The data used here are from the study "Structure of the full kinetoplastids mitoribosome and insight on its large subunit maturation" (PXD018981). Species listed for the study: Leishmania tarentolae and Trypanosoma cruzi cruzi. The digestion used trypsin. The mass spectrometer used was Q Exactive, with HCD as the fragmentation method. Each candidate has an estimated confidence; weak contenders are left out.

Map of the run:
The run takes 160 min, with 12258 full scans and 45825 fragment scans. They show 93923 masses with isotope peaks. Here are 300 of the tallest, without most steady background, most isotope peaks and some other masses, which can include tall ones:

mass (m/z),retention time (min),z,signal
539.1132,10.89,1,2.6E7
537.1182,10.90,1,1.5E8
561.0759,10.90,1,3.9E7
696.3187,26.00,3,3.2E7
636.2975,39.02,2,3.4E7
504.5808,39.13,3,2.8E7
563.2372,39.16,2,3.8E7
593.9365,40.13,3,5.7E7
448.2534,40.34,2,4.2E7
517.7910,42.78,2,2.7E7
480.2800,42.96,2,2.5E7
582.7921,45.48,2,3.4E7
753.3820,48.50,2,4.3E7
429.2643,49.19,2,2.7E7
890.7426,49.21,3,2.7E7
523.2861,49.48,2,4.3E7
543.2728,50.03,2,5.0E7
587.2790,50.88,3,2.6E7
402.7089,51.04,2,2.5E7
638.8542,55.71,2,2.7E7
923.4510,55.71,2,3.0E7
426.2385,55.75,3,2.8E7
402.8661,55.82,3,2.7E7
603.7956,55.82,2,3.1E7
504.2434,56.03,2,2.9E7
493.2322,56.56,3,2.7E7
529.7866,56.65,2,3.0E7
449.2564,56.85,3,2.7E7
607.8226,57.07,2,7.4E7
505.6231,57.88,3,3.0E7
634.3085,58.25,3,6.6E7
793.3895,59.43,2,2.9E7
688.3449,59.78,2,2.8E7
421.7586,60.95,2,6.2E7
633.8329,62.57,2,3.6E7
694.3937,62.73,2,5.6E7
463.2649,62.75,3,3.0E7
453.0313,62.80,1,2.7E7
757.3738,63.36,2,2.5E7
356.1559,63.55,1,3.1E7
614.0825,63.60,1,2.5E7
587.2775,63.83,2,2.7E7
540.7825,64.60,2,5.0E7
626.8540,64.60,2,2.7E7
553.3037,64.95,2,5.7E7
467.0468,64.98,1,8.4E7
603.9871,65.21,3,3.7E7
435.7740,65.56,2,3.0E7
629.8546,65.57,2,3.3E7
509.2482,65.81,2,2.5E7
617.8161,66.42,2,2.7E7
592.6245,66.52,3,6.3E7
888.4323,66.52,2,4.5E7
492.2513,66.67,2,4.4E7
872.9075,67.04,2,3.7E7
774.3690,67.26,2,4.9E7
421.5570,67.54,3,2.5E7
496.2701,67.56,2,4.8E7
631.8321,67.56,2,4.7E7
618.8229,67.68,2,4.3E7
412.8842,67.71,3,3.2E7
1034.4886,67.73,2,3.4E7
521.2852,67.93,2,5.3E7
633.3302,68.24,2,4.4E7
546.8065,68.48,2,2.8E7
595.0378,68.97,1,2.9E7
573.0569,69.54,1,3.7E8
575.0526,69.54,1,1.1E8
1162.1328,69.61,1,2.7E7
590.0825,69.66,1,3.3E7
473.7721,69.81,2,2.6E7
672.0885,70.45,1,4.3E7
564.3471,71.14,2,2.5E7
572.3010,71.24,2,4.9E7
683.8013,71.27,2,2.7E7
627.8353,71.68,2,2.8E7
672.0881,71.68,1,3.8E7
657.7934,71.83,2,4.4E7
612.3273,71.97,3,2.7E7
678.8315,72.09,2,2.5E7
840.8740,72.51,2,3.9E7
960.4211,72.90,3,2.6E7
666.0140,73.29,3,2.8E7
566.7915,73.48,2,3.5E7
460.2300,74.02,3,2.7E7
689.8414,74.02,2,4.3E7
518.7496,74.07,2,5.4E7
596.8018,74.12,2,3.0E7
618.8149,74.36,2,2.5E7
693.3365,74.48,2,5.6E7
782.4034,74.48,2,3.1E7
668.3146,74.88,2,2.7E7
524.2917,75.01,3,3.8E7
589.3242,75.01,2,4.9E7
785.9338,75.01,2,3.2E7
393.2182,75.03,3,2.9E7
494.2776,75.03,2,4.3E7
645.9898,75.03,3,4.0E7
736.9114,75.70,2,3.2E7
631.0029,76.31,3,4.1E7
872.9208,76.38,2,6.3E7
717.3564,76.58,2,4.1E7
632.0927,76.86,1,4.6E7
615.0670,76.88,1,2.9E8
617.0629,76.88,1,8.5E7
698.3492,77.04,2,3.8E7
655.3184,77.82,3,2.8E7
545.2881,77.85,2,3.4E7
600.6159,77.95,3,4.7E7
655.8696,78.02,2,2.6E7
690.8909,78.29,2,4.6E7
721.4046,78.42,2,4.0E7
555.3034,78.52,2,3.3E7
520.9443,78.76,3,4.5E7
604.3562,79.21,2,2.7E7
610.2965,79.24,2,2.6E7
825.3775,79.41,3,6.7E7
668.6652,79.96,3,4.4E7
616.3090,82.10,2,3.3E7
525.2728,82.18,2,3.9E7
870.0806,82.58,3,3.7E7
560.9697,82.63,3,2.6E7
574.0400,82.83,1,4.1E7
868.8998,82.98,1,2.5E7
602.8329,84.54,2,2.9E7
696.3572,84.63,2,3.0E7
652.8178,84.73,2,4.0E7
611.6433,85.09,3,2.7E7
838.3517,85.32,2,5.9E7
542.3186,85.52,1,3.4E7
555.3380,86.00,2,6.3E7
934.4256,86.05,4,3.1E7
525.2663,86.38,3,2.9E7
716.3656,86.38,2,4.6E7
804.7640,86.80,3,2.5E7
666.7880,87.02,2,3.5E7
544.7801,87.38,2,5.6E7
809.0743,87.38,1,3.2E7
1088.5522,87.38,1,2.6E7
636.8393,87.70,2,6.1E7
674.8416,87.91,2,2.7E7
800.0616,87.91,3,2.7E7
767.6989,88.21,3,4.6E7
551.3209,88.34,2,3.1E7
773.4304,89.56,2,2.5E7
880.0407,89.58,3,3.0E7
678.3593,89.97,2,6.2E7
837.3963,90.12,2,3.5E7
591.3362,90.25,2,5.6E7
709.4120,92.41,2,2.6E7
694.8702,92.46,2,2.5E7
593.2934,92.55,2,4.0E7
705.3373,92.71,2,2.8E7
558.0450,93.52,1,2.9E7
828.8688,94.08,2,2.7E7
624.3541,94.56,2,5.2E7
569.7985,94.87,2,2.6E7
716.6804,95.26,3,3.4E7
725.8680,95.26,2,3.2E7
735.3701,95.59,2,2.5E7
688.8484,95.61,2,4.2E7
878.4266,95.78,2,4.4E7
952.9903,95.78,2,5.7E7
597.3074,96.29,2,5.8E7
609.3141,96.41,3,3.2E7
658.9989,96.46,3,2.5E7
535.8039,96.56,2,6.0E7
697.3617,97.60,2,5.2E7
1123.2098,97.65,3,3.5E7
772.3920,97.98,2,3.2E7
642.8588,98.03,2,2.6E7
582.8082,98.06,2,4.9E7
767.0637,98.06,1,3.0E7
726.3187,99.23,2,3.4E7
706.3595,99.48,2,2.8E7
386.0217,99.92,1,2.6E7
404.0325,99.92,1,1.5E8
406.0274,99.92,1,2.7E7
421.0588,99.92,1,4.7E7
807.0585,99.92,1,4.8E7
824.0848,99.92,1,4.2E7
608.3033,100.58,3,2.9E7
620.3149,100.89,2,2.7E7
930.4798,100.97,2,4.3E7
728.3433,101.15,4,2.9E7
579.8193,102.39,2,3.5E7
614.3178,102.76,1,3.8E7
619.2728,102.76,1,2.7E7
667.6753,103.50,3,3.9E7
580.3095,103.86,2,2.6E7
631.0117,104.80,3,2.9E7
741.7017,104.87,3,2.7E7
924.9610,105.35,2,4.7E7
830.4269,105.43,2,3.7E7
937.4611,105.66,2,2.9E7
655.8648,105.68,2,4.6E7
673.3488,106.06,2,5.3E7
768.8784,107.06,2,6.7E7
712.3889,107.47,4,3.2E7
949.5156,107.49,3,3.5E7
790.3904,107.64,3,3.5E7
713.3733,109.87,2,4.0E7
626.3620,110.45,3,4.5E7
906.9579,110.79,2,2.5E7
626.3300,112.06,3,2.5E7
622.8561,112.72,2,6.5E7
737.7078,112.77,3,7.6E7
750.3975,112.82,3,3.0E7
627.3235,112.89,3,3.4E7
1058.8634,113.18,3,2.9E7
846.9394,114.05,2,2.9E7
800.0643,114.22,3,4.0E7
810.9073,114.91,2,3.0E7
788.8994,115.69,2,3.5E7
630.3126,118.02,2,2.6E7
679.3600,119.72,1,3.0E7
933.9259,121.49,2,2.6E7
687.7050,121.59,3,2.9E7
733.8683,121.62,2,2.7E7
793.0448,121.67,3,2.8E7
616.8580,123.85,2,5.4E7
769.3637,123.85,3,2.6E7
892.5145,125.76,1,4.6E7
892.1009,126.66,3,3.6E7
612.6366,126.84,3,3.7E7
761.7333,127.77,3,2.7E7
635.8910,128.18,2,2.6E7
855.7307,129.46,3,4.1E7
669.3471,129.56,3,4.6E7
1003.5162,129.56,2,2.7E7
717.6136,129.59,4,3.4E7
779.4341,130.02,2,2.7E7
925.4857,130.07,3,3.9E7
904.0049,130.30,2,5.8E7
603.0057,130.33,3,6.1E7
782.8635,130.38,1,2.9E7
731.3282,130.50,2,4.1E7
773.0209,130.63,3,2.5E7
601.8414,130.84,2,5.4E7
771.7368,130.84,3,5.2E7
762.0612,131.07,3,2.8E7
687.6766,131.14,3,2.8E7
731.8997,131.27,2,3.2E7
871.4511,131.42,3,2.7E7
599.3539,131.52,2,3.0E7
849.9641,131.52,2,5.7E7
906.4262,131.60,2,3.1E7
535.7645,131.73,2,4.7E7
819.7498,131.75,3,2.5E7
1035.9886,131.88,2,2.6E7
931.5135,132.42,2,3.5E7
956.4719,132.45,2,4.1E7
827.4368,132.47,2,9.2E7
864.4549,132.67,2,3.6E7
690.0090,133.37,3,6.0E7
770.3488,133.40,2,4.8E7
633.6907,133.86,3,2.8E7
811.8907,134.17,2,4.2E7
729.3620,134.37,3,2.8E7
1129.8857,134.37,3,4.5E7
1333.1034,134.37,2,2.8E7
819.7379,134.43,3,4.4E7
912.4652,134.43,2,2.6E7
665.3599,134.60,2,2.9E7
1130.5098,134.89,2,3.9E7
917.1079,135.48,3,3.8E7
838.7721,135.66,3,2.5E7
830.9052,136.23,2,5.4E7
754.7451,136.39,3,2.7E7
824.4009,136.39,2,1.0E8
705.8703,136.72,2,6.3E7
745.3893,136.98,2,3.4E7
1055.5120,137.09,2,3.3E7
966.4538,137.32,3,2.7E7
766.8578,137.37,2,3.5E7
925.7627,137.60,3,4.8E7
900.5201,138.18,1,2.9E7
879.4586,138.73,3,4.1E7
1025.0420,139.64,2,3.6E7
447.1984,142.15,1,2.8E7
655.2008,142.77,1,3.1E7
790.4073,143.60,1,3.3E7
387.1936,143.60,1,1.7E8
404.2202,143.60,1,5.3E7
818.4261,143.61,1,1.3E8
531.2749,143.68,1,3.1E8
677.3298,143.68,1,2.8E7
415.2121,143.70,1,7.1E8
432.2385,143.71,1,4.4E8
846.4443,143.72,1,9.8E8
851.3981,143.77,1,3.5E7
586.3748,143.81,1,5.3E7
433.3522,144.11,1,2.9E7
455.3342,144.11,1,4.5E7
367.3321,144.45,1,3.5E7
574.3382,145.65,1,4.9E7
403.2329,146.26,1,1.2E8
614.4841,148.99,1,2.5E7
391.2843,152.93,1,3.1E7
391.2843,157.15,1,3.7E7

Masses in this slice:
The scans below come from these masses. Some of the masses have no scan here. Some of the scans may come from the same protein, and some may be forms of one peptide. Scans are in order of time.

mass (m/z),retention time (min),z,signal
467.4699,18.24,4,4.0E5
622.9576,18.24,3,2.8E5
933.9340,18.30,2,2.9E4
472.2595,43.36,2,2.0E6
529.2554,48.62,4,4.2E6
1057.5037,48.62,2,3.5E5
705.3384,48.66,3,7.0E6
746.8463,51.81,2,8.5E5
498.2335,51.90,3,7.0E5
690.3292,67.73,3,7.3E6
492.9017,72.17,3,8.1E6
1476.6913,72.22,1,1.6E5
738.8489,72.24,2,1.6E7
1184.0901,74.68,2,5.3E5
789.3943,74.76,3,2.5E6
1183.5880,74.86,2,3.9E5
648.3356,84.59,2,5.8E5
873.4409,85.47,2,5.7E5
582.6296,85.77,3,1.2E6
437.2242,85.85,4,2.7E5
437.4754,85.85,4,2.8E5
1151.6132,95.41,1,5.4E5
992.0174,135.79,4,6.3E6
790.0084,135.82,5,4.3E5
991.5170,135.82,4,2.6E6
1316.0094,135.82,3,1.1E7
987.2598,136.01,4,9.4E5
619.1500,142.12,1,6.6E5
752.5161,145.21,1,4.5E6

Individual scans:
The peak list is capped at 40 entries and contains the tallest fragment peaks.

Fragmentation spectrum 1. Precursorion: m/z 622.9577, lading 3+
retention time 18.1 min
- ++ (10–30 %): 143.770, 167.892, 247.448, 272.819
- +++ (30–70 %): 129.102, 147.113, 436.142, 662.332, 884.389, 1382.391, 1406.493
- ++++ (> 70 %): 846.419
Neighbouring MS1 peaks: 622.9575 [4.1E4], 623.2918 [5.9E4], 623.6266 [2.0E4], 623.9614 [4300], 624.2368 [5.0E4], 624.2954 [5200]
Peptide matches:
* HTRESDTGHPSPTDTTK, probable
Assigned peaks:
129.102  y1-H2O
147.113  y1
662.332  y6
846.419  y8
884.389  b8

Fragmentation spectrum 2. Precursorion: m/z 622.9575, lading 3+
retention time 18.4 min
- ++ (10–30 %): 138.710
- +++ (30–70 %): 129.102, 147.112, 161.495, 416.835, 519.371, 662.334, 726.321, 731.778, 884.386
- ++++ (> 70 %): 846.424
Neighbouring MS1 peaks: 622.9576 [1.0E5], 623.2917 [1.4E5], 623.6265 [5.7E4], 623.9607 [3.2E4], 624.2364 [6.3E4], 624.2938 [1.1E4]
Same precursor as scan 1 and at about the same time. The peaks in common include that scan's b8, y1, y6 and y8.
Peptide matches:
* HTRESDTGHPSPTDTTK, probable
Assigned peaks:
129.102  y1-H2O
147.112  y1
662.334  y6
726.321  b6
846.424  y8
884.386  b8

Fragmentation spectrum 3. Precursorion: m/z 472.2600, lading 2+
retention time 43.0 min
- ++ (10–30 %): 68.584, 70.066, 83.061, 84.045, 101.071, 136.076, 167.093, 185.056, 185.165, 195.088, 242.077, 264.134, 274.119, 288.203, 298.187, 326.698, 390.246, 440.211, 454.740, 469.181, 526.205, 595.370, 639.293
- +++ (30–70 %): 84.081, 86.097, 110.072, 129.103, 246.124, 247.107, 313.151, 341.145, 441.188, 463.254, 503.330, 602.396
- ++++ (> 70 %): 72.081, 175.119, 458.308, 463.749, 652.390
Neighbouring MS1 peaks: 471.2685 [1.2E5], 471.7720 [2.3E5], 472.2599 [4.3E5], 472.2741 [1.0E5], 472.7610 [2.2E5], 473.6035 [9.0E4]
Peptide matches:
* QYGHGILR, secure
Assigned peaks:
84.045  Q-NH3 immonium
86.097  L/I immonium
101.071  a1
110.072  H immonium
136.076  Y immonium
167.093  int GH-CO
175.119  y1
195.088  int GH
264.134  a2
274.119  b2-H2O
288.203  y2
298.187  y5(2+)
326.698  y6(2+)
458.308  y4
463.254  p-H2O(2+)
463.749  p-NH3(2+)
469.181  b4-NH3
526.205  b5-NH3
595.370  y5
639.293  b6-NH3
652.390  y6

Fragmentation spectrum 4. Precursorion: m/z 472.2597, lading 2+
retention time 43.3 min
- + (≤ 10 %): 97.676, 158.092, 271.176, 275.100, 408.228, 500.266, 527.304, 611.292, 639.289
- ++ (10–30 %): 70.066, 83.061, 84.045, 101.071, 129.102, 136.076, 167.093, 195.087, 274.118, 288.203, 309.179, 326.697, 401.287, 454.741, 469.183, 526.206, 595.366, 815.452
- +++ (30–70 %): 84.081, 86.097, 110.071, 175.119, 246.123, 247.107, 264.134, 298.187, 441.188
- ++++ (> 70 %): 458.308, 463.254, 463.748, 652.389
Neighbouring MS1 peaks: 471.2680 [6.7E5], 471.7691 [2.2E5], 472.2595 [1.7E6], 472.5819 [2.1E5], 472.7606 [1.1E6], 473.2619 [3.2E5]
Same precursor as scan 3 and at about the same time. Shared peaks include that scan's y1, y2, y4, y5, y5(2+), y6 and y6(2+).
Peptide matches:
* QYGHGILR, secure
Assigned peaks:
84.045  Q-NH3 immonium
86.097  L/I immonium
101.071  a1
110.071  H immonium
136.076  Y immonium
158.092  y1-NH3
167.093  int GH-CO
175.119  y1
195.087  int GH
264.134  a2
271.176  y2-NH3
274.118  b2-H2O
275.100  b2-NH3
288.203  y2
298.187  y5(2+)
326.697  y6(2+)
401.287  y3
408.228  y7(2+)
458.308  y4
463.254  p-H2O(2+)
463.748  p-NH3(2+)
469.183  b4-NH3
526.206  b5-NH3
595.366  y5
639.289  b6-NH3
652.389  y6
815.452  y7

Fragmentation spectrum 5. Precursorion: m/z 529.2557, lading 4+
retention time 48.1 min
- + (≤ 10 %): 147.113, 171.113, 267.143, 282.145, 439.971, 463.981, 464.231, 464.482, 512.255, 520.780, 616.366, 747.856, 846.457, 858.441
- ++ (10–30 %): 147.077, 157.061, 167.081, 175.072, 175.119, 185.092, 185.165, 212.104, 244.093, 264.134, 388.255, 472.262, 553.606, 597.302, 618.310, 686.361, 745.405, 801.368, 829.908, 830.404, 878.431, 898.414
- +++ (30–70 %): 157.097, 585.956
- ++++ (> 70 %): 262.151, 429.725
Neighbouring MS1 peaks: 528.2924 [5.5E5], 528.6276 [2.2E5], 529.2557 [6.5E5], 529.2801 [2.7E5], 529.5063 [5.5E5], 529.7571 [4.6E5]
Peptide matches:
* SSSPPPTTEEKDPLDRDSR, probable
Assigned peaks:
147.077  a2
157.061  b2-H2O
157.097  int SP-CO
167.081  int SP-H2O
175.072  b2
175.119  y1
185.092  int SP
244.093  b3-H2O
262.151  y2
264.134  int SPP-H2O
267.143  y4(2+)
282.145  int SPP
429.725  y7(2+)
463.981  y16(4+)
464.231  y16(4+) M+1
464.482  y16(4+) M+2
553.606  y14(3+)
585.956  y15(3+)
597.302  int PLDRD
618.310  y16(3+)
829.908  y14(2+)
830.404  y14(2+) M+1
858.441  y7
878.431  y15(2+)

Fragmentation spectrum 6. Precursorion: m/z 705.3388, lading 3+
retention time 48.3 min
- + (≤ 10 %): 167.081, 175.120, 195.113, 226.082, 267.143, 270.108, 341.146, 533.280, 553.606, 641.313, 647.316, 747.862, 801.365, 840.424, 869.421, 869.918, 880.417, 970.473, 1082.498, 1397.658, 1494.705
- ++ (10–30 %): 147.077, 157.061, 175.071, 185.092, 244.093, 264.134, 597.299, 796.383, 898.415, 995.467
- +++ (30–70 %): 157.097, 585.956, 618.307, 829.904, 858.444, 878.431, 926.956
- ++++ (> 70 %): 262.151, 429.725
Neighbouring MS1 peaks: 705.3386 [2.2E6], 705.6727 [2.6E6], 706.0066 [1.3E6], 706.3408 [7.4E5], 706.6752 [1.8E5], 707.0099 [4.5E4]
The same neutral mass as scan 5, in a different charge state and at about the same time. The peaks in common include that scan's y1, y2, y4(2+), y7, y7(2+), y14(2+), y15(2+) and y16(3+).
Peptide matches:
* SSSPPPTTEEKDPLDRDSR, secure
Assigned peaks:
147.077  a2
157.061  b2-H2O
157.097  int SP-CO
167.081  int SP-H2O
175.071  b2
175.120  y1
185.092  int SP
195.113  int PP
244.093  b3-H2O
262.151  y2
267.143  y4(2+)
341.146  b4-H2O
429.725  y7(2+)
533.280  y4
597.299  int PLDRD
618.307  y16(3+)
647.316  y17(3+)
829.904  y14(2+)
858.444  y7
869.421  b16(2+)
869.918  y15-NH3(2+)
878.431  y15(2+)
926.956  y16(2+)
970.473  y17(2+)

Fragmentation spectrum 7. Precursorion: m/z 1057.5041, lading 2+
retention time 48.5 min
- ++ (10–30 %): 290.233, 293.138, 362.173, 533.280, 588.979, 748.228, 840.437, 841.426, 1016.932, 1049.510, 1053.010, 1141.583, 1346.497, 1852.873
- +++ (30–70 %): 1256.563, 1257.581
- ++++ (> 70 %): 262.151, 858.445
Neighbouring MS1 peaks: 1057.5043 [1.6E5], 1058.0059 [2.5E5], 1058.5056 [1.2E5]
The same neutral mass as scan 6, at another charge and at about the same time. The peaks in common include that scan's y2, y4 and y7.
Peptide matches:
* SSSPPPTTEEKDPLDRDSR, uncertain
Assigned peaks:
262.151  y2
533.280  y4
840.437  y7-H2O
841.426  y7-NH3
858.445  y7
1256.563  b12
1852.873  b17

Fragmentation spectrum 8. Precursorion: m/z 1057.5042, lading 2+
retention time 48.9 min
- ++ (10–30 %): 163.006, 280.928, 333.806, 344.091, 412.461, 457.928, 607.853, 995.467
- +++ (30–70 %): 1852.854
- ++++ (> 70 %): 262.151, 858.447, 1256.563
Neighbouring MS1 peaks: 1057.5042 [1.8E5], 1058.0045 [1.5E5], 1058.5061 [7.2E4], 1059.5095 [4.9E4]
Peptide matches:
* SSSPPPTTEEKDPLDRDSR, uncertain
Assigned peaks:
262.151  y2
858.447  y7
1256.563  b12
1852.854  b17

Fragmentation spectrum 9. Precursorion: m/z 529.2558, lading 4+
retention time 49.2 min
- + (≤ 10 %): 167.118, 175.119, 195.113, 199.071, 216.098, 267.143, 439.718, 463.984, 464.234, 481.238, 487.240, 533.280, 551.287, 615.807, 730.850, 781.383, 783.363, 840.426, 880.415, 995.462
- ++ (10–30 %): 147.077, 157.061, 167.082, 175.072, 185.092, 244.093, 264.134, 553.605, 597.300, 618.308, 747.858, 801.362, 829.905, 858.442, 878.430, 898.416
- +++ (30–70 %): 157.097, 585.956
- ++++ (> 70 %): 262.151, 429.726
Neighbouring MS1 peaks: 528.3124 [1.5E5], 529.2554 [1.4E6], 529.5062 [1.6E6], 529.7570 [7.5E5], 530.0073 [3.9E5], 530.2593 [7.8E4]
The same precursor as scan 5. Shared peaks include that scan's y7, y7(2+), y14(2+), y14(3+), y15(2+), y15(3+), y16(3+) and y16(4+).
Peptide matches:
* SSSPPPTTEEKDPLDRDSR, secure
Assigned peaks:
147.077  a2
157.061  b2-H2O
157.097  int SP-CO
167.082  int SP-H2O
167.118  int PP-CO
175.072  b2
175.119  y1
185.092  int SP
195.113  int PP
244.093  b3-H2O
262.151  y2
267.143  y4(2+)
429.726  y7(2+)
463.984  y16(4+)
464.234  y16(4+) M+1
487.240  y8(2+)
533.280  y4
551.287  y9(2+)
553.605  y14(3+)
585.956  y15(3+)
597.300  int PLDRD
615.807  y10(2+)
618.308  y16(3+)
730.850  y12(2+)
781.383  y13(2+)
829.905  y14(2+)
840.426  y7-H2O
858.442  y7
878.430  y15(2+)

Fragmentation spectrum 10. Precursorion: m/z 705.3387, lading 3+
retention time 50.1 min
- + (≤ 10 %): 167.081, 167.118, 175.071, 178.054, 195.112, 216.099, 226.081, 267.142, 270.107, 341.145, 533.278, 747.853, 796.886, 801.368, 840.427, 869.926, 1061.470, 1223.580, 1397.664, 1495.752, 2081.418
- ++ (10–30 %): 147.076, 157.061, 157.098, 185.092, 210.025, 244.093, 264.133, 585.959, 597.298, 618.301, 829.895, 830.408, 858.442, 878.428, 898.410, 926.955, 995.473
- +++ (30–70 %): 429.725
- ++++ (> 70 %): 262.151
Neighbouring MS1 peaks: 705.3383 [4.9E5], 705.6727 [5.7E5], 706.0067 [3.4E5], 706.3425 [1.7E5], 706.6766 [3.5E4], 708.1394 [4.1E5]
Same neutral mass as scan 9, at another charge. Recurring here: that scan's y2, y4, y4(2+), y7, y7(2+), y14(2+), y15(2+) and y16(3+).
Peptide matches:
* SSSPPPTTEEKDPLDRDSR, probable
Assigned peaks:
147.076  a2
157.061  b2-H2O
157.098  int SP-CO
167.081  int SP-H2O
167.118  int PP-CO
175.071  b2
185.092  int SP
195.112  int PP
244.093  b3-H2O
262.151  y2
267.142  y4(2+)
341.145  b4-H2O
429.725  y7(2+)
533.278  y4
597.298  int PLDRD
618.301  y16(3+)
829.895  y14(2+)
840.427  y7-H2O
858.442  y7
878.428  y15(2+)
926.955  y16(2+)

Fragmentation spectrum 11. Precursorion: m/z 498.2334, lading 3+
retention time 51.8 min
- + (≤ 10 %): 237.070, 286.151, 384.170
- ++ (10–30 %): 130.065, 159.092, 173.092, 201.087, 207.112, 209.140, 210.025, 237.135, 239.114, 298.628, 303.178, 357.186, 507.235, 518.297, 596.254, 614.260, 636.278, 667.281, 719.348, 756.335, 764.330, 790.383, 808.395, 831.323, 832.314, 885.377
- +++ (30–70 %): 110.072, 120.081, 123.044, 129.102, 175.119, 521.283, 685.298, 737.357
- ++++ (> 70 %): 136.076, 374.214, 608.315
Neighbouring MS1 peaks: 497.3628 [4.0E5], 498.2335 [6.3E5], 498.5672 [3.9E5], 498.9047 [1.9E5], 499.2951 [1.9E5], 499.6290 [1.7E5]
Peptide matches:
* HVM(ox)ETAAESFAQR, secure
Assigned peaks:
110.072  H immonium
120.081  F immonium
173.092  int TA
175.119  y1
201.087  int AE
209.140  a2
237.135  b2
286.151  y2-NH3
298.628  b5-H2O(2+)
303.178  y2
357.186  y3-NH3
374.214  y3
384.170  b3
521.283  y4
596.254  b5-H2O
608.315  y5
614.260  b5
667.281  b6-H2O
685.298  b6
719.348  y6-H2O
737.357  y6
756.335  b7
790.383  y7-H2O
808.395  y7
885.377  b8

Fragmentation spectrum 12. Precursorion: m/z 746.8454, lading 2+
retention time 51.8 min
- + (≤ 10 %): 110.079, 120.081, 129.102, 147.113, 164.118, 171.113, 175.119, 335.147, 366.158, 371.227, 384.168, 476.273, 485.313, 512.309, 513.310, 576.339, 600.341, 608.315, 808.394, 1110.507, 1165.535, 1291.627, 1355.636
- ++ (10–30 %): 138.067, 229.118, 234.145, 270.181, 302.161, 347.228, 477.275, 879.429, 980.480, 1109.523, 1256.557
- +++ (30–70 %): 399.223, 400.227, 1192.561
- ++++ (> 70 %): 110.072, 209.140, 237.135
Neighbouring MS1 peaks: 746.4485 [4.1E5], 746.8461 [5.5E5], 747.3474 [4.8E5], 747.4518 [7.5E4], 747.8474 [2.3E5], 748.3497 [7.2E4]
The same neutral mass as scan 11, at another charge and at about the same time. Shared peaks include scan 11's b2, b3, y1, y5 and y7.
Peptide matches:
* HVM(ox)ETAAESFAQR, secure
Assigned peaks:
110.072  H immonium
120.081  F immonium
175.119  y1
209.140  a2
237.135  b2
366.158  b3-H2O
384.168  b3
608.315  y5
808.394  y7
879.429  y8
980.480  y9
1109.523  y10
1192.561  y11-CH4SO
1256.557  y11
1291.627  y12-CH4SO
1355.636  y12

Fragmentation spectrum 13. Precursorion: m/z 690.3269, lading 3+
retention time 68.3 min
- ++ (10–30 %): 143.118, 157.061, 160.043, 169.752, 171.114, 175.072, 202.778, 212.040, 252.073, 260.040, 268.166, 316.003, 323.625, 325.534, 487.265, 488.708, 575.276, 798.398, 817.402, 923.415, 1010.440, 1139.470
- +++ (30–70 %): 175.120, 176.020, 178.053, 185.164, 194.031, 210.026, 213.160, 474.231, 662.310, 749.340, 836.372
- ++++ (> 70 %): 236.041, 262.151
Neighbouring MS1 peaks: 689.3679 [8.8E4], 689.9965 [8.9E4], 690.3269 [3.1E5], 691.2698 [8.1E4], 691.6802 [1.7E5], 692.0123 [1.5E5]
Peptide matches:
* VLSSQEATIESSSSSTPDSR selected as M+1, secure
Assigned peaks:
157.061  int SS-H2O
175.072  int SS
175.120  y1
185.164  a2
213.160  b2
262.151  y2
474.231  y4
575.276  y5
662.310  y6
749.340  y7
798.398  b8-H2O
836.372  y8
923.415  y9
1010.440  y10
1139.470  y11

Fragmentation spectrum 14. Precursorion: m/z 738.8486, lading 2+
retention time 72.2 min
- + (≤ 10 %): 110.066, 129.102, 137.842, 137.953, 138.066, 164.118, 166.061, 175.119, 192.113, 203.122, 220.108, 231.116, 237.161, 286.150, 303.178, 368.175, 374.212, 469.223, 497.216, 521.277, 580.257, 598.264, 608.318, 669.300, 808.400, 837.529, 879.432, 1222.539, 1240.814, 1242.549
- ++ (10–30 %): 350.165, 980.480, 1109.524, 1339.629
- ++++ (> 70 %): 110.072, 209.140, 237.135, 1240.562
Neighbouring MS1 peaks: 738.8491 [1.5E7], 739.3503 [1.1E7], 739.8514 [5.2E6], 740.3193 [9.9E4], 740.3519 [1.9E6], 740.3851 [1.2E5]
Against scan 12, the neutral mass is about 15.99 Da lighter. The peaks in common include scan 12's b2, y1, y5, y7, y8, y9 and y10. Shifted by that mass: that scan's b3 to 368.175, y11 to 1240.562, y12 to 1339.629.
Peptide matches:
* HVMETAAESFAQR, secure
Assigned peaks:
110.072  H immonium
175.119  y1
203.122  int VM-CO
209.140  a2
231.116  int VM
237.135  b2
286.150  y2-NH3
303.178  y2
350.165  b3-H2O
368.175  b3
374.212  y3
469.223  a4
497.216  b4
521.277  y4
580.257  b5-H2O
598.264  b5
608.318  y5
669.300  b6
808.400  y7
879.432  y8
980.480  y9
1109.524  y10
1222.539  y11-H2O
1240.562  y11
1339.629  y12

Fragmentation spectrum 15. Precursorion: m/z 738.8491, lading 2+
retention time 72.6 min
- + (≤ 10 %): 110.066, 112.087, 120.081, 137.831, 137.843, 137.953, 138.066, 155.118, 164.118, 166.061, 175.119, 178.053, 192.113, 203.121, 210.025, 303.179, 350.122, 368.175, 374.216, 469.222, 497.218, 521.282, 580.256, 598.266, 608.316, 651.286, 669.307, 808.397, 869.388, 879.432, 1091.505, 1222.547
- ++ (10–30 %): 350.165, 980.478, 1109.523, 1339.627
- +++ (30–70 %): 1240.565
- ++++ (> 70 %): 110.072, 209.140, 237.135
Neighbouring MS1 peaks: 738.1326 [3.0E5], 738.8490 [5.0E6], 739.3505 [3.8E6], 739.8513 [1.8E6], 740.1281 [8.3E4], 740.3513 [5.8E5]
The same precursor as scan 14 and at about the same time. Recurring here: that scan's y4, y5, y7, y8, y9, y10, y11 and y12.
Peptide matches:
* HVMETAAESFAQR, secure
Assigned peaks:
110.072  H immonium
112.087  R-NH3 immonium
120.081  F immonium
175.119  y1
209.140  a2
237.135  b2
303.179  y2
350.165  b3-H2O
368.175  b3
374.216  y3
469.222  a4
497.218  b4
521.282  y4
580.256  b5-H2O
598.266  b5
608.316  y5
651.286  b6-H2O
669.307  b6
808.397  y7
869.388  b8
879.432  y8
980.478  y9
1091.505  y10-H2O
1109.523  y10
1222.547  y11-H2O
1240.565  y11
1339.627  y12

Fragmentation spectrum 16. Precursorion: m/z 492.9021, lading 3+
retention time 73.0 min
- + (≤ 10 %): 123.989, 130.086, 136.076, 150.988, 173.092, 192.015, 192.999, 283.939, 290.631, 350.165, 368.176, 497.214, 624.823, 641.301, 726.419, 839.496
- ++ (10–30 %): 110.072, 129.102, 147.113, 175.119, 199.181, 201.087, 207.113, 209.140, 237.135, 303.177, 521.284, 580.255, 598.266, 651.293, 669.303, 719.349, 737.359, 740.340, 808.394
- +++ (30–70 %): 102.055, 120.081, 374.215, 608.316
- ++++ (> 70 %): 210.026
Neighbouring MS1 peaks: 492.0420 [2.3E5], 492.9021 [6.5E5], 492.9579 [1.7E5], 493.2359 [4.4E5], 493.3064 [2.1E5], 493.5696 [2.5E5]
Same neutral mass as scan 15, at another charge and at about the same time. Recurring here: scan 15's b5, b6, y1, y2, y3, y4, y5 and y7.
Peptide matches:
* HVMETAAESFAQR, secure
Assigned peaks:
102.055  E immonium
110.072  H immonium
120.081  F immonium
173.092  int TA
175.119  y1
201.087  int AE
209.140  a2
237.135  b2
290.631  b5-H2O(2+)
303.177  y2
350.165  b3-H2O
368.176  b3
374.215  y3
497.214  b4
521.284  y4
580.255  b5-H2O
598.266  b5
608.316  y5
651.293  b6-H2O
669.303  b6
719.349  y6-H2O
737.359  y6
740.340  b7
808.394  y7

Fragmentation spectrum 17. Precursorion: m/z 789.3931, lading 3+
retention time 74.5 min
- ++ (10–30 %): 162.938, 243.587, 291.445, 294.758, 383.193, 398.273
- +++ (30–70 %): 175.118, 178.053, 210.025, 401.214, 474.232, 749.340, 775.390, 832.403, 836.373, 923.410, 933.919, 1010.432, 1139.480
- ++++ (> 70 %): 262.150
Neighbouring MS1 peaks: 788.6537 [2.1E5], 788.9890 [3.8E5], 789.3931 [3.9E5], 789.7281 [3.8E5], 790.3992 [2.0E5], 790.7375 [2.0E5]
Peptide matches:
* LGKVLSSQEATIESSSSSTPDSR, probable
Assigned peaks:
175.118  y1
262.150  y2
398.273  b4
474.232  y4
749.340  y7
836.373  y8
923.410  y9
1010.432  y10
1139.480  y11

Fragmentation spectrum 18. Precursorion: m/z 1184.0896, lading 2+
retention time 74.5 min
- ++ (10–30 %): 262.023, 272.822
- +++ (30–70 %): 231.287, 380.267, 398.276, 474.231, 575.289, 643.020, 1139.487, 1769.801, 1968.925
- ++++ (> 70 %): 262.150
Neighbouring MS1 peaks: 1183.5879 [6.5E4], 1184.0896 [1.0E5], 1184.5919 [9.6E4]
Peptide matches:
* LGKVLSSQEATIESSSSSTPDSR selected as M+1, uncertain
Assigned peaks:
262.150  y2
380.267  b4-H2O
398.276  b4
474.231  y4
575.289  y5
1139.487  y11
1968.925  y19

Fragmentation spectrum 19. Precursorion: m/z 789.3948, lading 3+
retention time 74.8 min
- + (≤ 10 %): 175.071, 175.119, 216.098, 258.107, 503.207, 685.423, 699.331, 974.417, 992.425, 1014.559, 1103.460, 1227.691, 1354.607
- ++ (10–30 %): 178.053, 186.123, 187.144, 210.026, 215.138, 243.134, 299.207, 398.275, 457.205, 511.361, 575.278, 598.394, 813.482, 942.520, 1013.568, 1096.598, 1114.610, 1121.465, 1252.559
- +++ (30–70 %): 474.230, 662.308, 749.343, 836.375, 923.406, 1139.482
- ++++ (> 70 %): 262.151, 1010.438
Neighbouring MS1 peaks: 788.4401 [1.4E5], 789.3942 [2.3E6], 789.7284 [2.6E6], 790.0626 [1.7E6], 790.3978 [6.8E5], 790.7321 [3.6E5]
The same precursor as scan 17 and at about the same time. Recurring here: scan 17's y1, y2, y4, y7, y8, y9, y10 and y11.
Peptide matches:
* LGKVLSSQEATIESSSSSTPDSR, secure
Assigned peaks:
175.071  int SS
175.119  y1
186.123  int GK
187.144  int TI-CO
215.138  int TI
216.098  int SQ
243.134  int IE
258.107  int QE
262.151  y2
299.207  b3
398.275  b4
457.205  y4-NH3
474.230  y4
511.361  b5
575.278  y5
598.394  b6
662.308  y6
685.423  b7
749.343  y7
813.482  b8
836.375  y8
923.406  y9
942.520  b9
992.425  y10-H2O
1010.438  y10
1013.568  b10
1096.598  b11-H2O
1114.610  b11
1121.465  y11-H2O
1139.482  y11
1227.691  b12
1252.559  y12

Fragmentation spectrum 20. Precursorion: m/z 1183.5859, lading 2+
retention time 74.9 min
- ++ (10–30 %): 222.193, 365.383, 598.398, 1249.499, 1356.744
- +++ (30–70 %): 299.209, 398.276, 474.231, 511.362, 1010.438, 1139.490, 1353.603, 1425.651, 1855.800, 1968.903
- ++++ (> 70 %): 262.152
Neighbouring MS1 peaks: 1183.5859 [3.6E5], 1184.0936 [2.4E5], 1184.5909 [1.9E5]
Same neutral mass as scan 17, in a different charge state and at about the same time. Shared peaks include that scan's b4, y2, y4, y10 and y11.
Peptide matches:
* LGKVLSSQEATIESSSSSTPDSR, probable
Assigned peaks:
262.152  y2
299.209  b3
398.276  b4
474.231  y4
511.362  b5
598.398  b6
1010.438  y10
1139.490  y11
1353.603  y13
1356.744  b13
1855.800  y18
1968.903  y19

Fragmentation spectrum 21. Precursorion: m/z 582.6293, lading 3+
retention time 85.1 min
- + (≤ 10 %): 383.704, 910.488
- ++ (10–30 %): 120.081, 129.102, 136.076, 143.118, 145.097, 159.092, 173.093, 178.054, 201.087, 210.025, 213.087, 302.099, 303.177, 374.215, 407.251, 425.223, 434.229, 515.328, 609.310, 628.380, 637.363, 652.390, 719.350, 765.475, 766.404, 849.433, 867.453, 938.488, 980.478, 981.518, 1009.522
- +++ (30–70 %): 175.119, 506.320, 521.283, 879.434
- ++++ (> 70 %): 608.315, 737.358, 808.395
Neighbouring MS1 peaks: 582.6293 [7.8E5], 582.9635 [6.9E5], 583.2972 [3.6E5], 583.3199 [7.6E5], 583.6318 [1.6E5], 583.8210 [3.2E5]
Compared with scan 16, the neutral mass is about 269.18 Da heavier. Recurring here: that scan's y1, y2, y3, y4, y5, y6 and y7. Shifted by that mass: that scan's b2 to 506.320 (b4 here), b3 to 637.363 (b5 here), b4 to 766.404 (b6 here), b5 to 867.453 (b7 here), b6 to 938.488 (b8 here).
Peptide matches:
* LRHVMETAAESFAQR, secure
Assigned peaks:
120.081  F immonium
145.097  int TA-CO
173.093  int TA
175.119  y1
201.087  int AE
303.177  y2
374.215  y3
383.704  b6(2+)
407.251  b3
425.223  b7-H2O(2+)
434.229  b7(2+)
506.320  b4
521.283  y4
608.315  y5
637.363  b5
719.350  y6-H2O
737.358  y6
766.404  b6
808.395  y7
849.433  b7-H2O
867.453  b7
879.434  y8
910.488  a8
938.488  b8
980.478  y9
1009.522  b9
Apparently also in the isolation window: DGEVLHNILR (2+), giving b3 302.099, y4 515.328, y5 652.390, y6 765.475

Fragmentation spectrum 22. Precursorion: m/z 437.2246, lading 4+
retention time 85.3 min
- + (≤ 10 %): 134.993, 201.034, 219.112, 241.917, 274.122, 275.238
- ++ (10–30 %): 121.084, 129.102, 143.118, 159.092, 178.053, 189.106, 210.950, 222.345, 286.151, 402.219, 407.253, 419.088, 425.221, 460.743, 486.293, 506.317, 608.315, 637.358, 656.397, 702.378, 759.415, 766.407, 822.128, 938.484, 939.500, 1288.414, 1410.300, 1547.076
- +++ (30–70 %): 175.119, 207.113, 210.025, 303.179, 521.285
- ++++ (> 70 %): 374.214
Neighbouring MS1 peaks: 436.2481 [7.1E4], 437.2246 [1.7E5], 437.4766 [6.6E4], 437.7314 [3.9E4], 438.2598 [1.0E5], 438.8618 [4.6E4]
Same neutral mass as scan 21, at another charge and at about the same time. The peaks in common include scan 21's b5, b6, b8, y1, y2, y3, y4 and y5.
Peptide matches:
* LRHVMETAAESFAQR, secure
Assigned peaks:
175.119  y1
219.112  int FA
286.151  y2-NH3
303.179  y2
374.214  y3
407.253  b3
425.221  b7-H2O(2+)
460.743  b8-H2O(2+)
506.317  b4
521.285  y4
608.315  y5
637.358  b5
766.407  b6
938.484  b8

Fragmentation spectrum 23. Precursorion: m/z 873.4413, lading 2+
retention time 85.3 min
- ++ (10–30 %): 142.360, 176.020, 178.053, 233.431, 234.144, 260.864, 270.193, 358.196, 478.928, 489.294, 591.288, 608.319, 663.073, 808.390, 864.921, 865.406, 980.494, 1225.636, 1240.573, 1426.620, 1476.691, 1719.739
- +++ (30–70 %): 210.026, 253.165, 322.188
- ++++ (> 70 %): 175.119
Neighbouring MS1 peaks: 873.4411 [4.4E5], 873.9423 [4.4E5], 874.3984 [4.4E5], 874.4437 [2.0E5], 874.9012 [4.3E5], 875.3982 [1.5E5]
Same neutral mass as scan 21, at another charge and at about the same time. Recurring here: that scan's y1, y5, y7 and y9.
Peptide matches:
* LRHVMETAAESFAQR, probable
Assigned peaks:
175.119  y1
253.165  b2-NH3
270.193  b2
489.294  b4-NH3
591.288  y5-NH3
608.319  y5
808.390  y7
864.921  p-NH3(2+)
980.494  y9
1240.573  y11
1476.691  y13

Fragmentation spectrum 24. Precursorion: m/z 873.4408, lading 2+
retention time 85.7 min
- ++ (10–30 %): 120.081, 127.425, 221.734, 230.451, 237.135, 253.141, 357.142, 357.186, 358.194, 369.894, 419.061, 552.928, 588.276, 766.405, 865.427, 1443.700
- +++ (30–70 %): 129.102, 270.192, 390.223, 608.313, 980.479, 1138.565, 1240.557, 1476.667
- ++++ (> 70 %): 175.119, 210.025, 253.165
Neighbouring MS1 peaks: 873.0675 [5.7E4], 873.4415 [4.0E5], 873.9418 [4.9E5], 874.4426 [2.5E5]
Same neutral mass as scan 21, in a different charge state. Recurring here: that scan's b6, y1, y5 and y9.
Peptide matches:
* LRHVMETAAESFAQR, probable
Assigned peaks:
120.081  F immonium
175.119  y1
237.135  int HV
253.165  b2-NH3
270.192  b2
357.186  y3-NH3
390.223  b3-NH3
608.313  y5
766.405  b6
980.479  y9
1138.565  b10
1240.557  y11
1443.700  b13

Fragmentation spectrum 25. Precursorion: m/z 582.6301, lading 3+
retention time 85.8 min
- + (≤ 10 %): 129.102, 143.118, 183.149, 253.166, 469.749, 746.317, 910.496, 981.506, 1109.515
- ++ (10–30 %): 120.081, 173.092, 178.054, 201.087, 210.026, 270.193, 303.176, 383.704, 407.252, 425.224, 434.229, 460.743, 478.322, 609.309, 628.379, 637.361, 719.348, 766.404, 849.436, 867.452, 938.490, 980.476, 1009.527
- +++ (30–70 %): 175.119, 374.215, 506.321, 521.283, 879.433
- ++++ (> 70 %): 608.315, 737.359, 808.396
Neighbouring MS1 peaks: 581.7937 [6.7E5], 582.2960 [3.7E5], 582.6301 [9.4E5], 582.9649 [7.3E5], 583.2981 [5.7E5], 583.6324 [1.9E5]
Same neutral mass as scan 23, in a different charge state. Recurring here: that scan's b2, y1, y5, y7 and y9.
Peptide matches:
* LRHVMETAAESFAQR, secure
Assigned peaks:
120.081  F immonium
173.092  int TA
175.119  y1
201.087  int AE
253.166  b2-NH3
270.193  b2
303.176  y2
374.215  y3
383.704  b6(2+)
407.252  b3
425.224  b7-H2O(2+)
434.229  b7(2+)
460.743  b8-H2O(2+)
469.749  b8(2+)
478.322  a4
506.321  b4
521.283  y4
608.315  y5
637.361  b5
719.348  y6-H2O
737.359  y6
766.404  b6
808.396  y7
849.436  b7-H2O
867.452  b7
879.433  y8
910.496  a8
938.490  b8
980.476  y9
1009.527  b9
1109.515  y10

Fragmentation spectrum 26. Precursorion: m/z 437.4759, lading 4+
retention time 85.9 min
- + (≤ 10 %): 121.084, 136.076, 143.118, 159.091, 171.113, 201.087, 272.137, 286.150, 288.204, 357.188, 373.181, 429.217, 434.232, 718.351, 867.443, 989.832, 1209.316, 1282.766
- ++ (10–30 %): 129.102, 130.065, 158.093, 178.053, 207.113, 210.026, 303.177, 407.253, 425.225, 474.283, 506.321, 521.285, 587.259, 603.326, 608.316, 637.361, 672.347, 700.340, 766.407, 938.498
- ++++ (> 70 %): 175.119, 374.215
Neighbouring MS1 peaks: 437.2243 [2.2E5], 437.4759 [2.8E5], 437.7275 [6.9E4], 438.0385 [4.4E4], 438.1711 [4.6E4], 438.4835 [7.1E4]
Peptide matches:
* LRHVMETAAESFAQR selected as M+1, secure
Assigned peaks:
158.093  y1-NH3
175.119  y1
201.087  int AE
286.150  y2-NH3
303.177  y2
357.188  y3-NH3
374.215  y3
407.253  b3
425.225  b7-H2O(2+)
434.232  b7(2+)
506.321  b4
521.285  y4
608.316  y5
637.361  b5
766.407  b6
867.443  b7
938.498  b8

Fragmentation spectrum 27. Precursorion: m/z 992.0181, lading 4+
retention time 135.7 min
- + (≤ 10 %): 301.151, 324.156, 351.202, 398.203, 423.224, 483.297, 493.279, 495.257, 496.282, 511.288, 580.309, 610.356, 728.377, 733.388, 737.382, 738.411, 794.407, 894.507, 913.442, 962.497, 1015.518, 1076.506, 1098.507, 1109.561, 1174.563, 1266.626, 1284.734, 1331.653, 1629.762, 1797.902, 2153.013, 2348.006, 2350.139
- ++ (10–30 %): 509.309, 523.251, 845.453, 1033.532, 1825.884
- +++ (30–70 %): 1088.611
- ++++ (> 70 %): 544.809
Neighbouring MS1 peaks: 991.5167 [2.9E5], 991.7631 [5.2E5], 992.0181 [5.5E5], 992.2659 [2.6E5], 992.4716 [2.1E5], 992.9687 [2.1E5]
Peptide matches:
* AAASPLPEGPAAPPEVYMPFHPFVGM(ox)PVPPGVQTPPAPK selected as M+3, uncertain
* AAASPLPEGPAAPPEVYM(ox)PFHPFVGMPVPPGVQTPPAPK selected as M+3, uncertain
Assigned peaks (best match):
301.151  b4
324.156  int PPE
351.202  int VPPG
398.203  b5
423.224  int PPEV
493.279  b6-H2O
496.282  y10(2+)
509.309  y5
511.288  b6
523.251  int PEGPAA
544.809  y11(2+)
580.309  int PPGVQT
610.356  y6
737.382  b8
738.411  y7
794.407  b9
894.507  y9
962.497  b11
1015.518  b12-H2O
1033.532  b12
1088.611  y11
1284.734  y13

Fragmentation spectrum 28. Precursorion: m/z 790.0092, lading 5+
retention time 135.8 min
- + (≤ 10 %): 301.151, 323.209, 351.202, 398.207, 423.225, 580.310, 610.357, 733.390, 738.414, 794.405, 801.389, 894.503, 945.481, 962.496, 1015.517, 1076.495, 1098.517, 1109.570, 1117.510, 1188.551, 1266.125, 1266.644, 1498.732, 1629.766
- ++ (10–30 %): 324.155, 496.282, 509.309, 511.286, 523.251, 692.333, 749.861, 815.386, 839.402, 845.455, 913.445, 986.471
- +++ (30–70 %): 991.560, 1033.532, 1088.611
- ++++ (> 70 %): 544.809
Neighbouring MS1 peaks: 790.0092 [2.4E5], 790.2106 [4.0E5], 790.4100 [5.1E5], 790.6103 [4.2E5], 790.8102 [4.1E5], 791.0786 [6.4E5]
Peptide matches:
* AAASPLPEGPAAPPEVYMPFHPFVGMPVPPGVQTPPAPK, probable
Assigned peaks:
301.151  b4
324.155  int PPE
351.202  int VPPG
398.207  b5
423.225  int PPEV
496.282  y10(2+)
509.309  y5
511.286  b6
523.251  int PEGPAA
544.809  y11(2+)
580.310  int PPGVQT
610.357  y6
738.414  y7
794.405  b9
894.503  y9
962.496  b11
991.560  y10
1015.517  b12-H2O
1033.532  b12
1088.611  y11
1266.125  b25(2+)

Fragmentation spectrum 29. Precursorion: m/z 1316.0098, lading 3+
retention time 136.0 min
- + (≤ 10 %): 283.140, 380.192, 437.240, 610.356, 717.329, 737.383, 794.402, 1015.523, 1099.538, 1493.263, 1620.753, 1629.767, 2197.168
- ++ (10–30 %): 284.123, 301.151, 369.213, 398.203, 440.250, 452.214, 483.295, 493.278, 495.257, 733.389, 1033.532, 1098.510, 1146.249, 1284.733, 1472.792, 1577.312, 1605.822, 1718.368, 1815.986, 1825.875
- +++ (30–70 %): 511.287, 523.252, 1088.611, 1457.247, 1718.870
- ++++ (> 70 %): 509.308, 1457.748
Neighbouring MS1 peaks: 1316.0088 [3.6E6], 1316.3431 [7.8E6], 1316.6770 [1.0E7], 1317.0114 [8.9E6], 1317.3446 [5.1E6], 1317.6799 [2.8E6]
Same neutral mass as scan 28, at another charge and at about the same time. The peaks in common include scan 28's b4, b5, b6, b9, b12, y5, y6 and y11.
Peptide matches:
* AAASPLPEGPAAPPEVYMPFHPFVGMPVPPGVQTPPAPK, probable
Assigned peaks:
283.140  b4-H2O
284.123  int PEG
301.151  b4
369.213  int ASPL
380.192  b5-H2O
398.203  b5
437.240  int PLPE
452.214  int PEGPA
483.295  a6
493.278  b6-H2O
509.308  y5
511.287  b6
523.252  int PEGPAA
610.356  y6
717.329  int PPEVYM
737.383  b8
794.402  b9
1015.523  b12-H2O
1033.532  b12
1088.611  y11
1284.733  y13
1457.247  y27(2+)
1457.748  y27(2+) M+1
1472.792  y15
1718.368  y33(2+)
1815.986  y18
2197.168  y21

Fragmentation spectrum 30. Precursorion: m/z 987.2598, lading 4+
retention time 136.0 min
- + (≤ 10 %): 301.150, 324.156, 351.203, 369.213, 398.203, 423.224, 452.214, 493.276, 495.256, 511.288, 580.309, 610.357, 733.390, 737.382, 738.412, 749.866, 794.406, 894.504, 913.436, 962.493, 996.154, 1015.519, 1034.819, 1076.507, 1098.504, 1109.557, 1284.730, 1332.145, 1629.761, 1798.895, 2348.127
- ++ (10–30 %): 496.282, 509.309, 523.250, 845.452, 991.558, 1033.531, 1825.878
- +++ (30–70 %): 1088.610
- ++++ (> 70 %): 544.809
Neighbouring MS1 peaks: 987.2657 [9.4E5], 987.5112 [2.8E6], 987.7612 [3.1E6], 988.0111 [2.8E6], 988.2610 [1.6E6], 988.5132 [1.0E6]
Same neutral mass as scan 28, in a different charge state and at about the same time. The peaks in common include scan 28's y5, y6, y7, y9, y10, y10(2+), y11 and y11(2+).
Peptide matches:
* AAASPLPEGPAAPPEVYMPFHPFVGMPVPPGVQTPPAPK, probable
Assigned peaks:
301.150  b4
324.156  int PPE
351.203  int VPPG
369.213  int ASPL
398.203  b5
423.224  int PPEV
452.214  int PEGPA
493.276  b6-H2O
496.282  y10(2+)
509.309  y5
511.288  b6
523.250  int PEGPAA
544.809  y11(2+)
580.309  int PPGVQT
610.357  y6
737.382  b8
738.412  y7
794.406  b9
894.504  y9
962.493  b11
991.558  y10
1015.519  b12-H2O
1033.531  b12
1088.610  y11
1284.730  y13

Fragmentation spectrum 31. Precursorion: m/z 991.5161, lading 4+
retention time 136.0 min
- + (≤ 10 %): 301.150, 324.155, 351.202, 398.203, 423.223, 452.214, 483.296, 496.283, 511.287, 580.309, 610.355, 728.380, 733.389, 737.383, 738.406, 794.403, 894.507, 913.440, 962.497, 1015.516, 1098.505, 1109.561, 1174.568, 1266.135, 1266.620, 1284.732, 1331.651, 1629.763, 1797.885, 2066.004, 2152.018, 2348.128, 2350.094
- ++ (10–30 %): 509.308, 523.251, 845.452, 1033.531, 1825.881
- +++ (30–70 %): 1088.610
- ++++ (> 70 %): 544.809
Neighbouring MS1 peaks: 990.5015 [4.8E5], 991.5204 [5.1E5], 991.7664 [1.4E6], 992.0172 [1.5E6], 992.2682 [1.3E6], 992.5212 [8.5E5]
Peptide matches:
* AAASPLPEGPAAPPEVYMPFHPFVGM(ox)PVPPGVQTPPAPK selected as M+1, uncertain
* AAASPLPEGPAAPPEVYM(ox)PFHPFVGMPVPPGVQTPPAPK selected as M+1, outside chance
Assigned peaks (best match):
301.150  b4
324.155  int PPE
351.202  int VPPG
398.203  b5
423.223  int PPEV
452.214  int PEGPA
483.296  a6
496.283  y10(2+)
509.308  y5
511.287  b6
523.251  int PEGPAA
544.809  y11(2+)
580.309  int PPGVQT
610.355  y6
737.383  b8
794.403  b9
894.507  y9
962.497  b11
1015.516  b12-H2O
1033.531  b12
1088.610  y11
1266.135  b25(2+)
1284.732  y13

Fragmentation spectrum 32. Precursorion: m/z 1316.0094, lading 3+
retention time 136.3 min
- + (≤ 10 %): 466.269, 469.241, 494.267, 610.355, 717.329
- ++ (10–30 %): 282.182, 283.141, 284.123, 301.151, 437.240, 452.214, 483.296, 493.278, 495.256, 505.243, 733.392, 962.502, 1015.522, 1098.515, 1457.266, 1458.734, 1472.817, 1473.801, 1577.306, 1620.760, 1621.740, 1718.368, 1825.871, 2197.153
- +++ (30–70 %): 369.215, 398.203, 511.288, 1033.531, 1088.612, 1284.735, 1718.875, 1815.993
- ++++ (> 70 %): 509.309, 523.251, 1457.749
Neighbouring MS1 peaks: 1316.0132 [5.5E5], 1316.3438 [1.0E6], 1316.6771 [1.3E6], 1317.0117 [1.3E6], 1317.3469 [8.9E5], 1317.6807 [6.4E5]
Same precursor as scan 29 and at about the same time. The peaks in common include that scan's b12, y5, y6, y11, y13, y18, y21 and y33(2+).
Peptide matches:
* AAASPLPEGPAAPPEVYMPFHPFVGMPVPPGVQTPPAPK, probable
Assigned peaks:
283.141  b4-H2O
284.123  int PEG
301.151  b4
369.215  int ASPL
398.203  b5
437.240  int PLPE
452.214  int PEGPA
483.296  a6
493.278  b6-H2O
509.309  y5
511.288  b6
523.251  int PEGPAA
610.355  y6
717.329  int PPEVYM
962.502  b11
1015.522  b12-H2O
1033.531  b12
1088.612  y11
1284.735  y13
1718.368  y33(2+)
1718.875  y33(2+) M+1
1815.993  y18
2197.153  y21

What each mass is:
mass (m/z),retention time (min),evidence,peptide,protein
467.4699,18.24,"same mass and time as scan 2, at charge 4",HTRESDTGHPSPTDTTK,Dnaj-like protein (A0A640KMY6)
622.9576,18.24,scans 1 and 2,HTRESDTGHPSPTDTTK,Dnaj-like protein (A0A640KMY6)
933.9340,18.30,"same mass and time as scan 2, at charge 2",HTRESDTGHPSPTDTTK,Dnaj-like protein (A0A640KMY6)
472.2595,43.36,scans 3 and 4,QYGHGILR,Dnaj-like protein (A0A640KMY6)
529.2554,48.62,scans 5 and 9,SSSPPPTTEEKDPLDRDSR,Dnaj-like protein (A0A640KMY6)
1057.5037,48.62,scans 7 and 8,SSSPPPTTEEKDPLDRDSR (uncertain),"Dnaj-like protein (A0A640KMY6), if the peptide is right"
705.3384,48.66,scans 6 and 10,SSSPPPTTEEKDPLDRDSR,Dnaj-like protein (A0A640KMY6)
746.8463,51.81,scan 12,HVM(ox)ETAAESFAQR,Dnaj-like protein (A0A640KMY6)
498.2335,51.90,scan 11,HVM(ox)ETAAESFAQR,Dnaj-like protein (A0A640KMY6)
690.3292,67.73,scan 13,VLSSQEATIESSSSSTPDSR selected as M+1,Dnaj-like protein (A0A640KMY6)
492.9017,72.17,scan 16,HVMETAAESFAQR,Dnaj-like protein (A0A640KMY6)
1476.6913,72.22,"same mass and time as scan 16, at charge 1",HVMETAAESFAQR,Dnaj-like protein (A0A640KMY6)
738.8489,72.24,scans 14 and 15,HVMETAAESFAQR,Dnaj-like protein (A0A640KMY6)
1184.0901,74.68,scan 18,LGKVLSSQEATIESSSSSTPDSR selected as M+1 (uncertain),"Dnaj-like protein (A0A640KMY6), if the peptide is right"
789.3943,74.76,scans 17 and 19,LGKVLSSQEATIESSSSSTPDSR,Dnaj-like protein (A0A640KMY6)
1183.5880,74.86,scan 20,LGKVLSSQEATIESSSSSTPDSR,Dnaj-like protein (A0A640KMY6)
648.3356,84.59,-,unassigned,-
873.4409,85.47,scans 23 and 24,LRHVMETAAESFAQR,Dnaj-like protein (A0A640KMY6)
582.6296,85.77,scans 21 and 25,LRHVMETAAESFAQR,Dnaj-like protein (A0A640KMY6)
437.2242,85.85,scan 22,LRHVMETAAESFAQR,Dnaj-like protein (A0A640KMY6)
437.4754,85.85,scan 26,LRHVMETAAESFAQR selected as M+1,Dnaj-like protein (A0A640KMY6)
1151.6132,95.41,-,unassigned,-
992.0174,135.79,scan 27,AAASPLPEGPAAPPEVYMPFHPFVGM(ox)PVPPGVQTPPAPK selected as M+3 (site uncertain),Dnaj-like protein (A0A640KMY6)
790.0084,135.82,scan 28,AAASPLPEGPAAPPEVYMPFHPFVGMPVPPGVQTPPAPK,Dnaj-like protein (A0A640KMY6)
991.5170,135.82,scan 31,AAASPLPEGPAAPPEVYMPFHPFVGM(ox)PVPPGVQTPPAPK selected as M+1 (site uncertain),Dnaj-like protein (A0A640KMY6)
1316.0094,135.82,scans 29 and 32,AAASPLPEGPAAPPEVYMPFHPFVGMPVPPGVQTPPAPK,Dnaj-like protein (A0A640KMY6)
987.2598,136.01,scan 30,AAASPLPEGPAAPPEVYMPFHPFVGMPVPPGVQTPPAPK,Dnaj-like protein (A0A640KMY6)
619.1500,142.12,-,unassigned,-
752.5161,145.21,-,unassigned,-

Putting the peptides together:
- Scans 1, 2, 3, 4, 5, 6, 9, 10, 11, 12, 13, 14, 15, 16, 17, 19, 20, 21, 22, 23, 24, 25, 26, 27, 28, 29, 30, 31 and 32: 8 peptides of Dnaj-like protein (LtaPh_3011400, A0A640KMY6). These scans cover residues 253-303, 307-314 and 318-379 of its 431 residues. Scans 7, 8 and 18 may belong here too.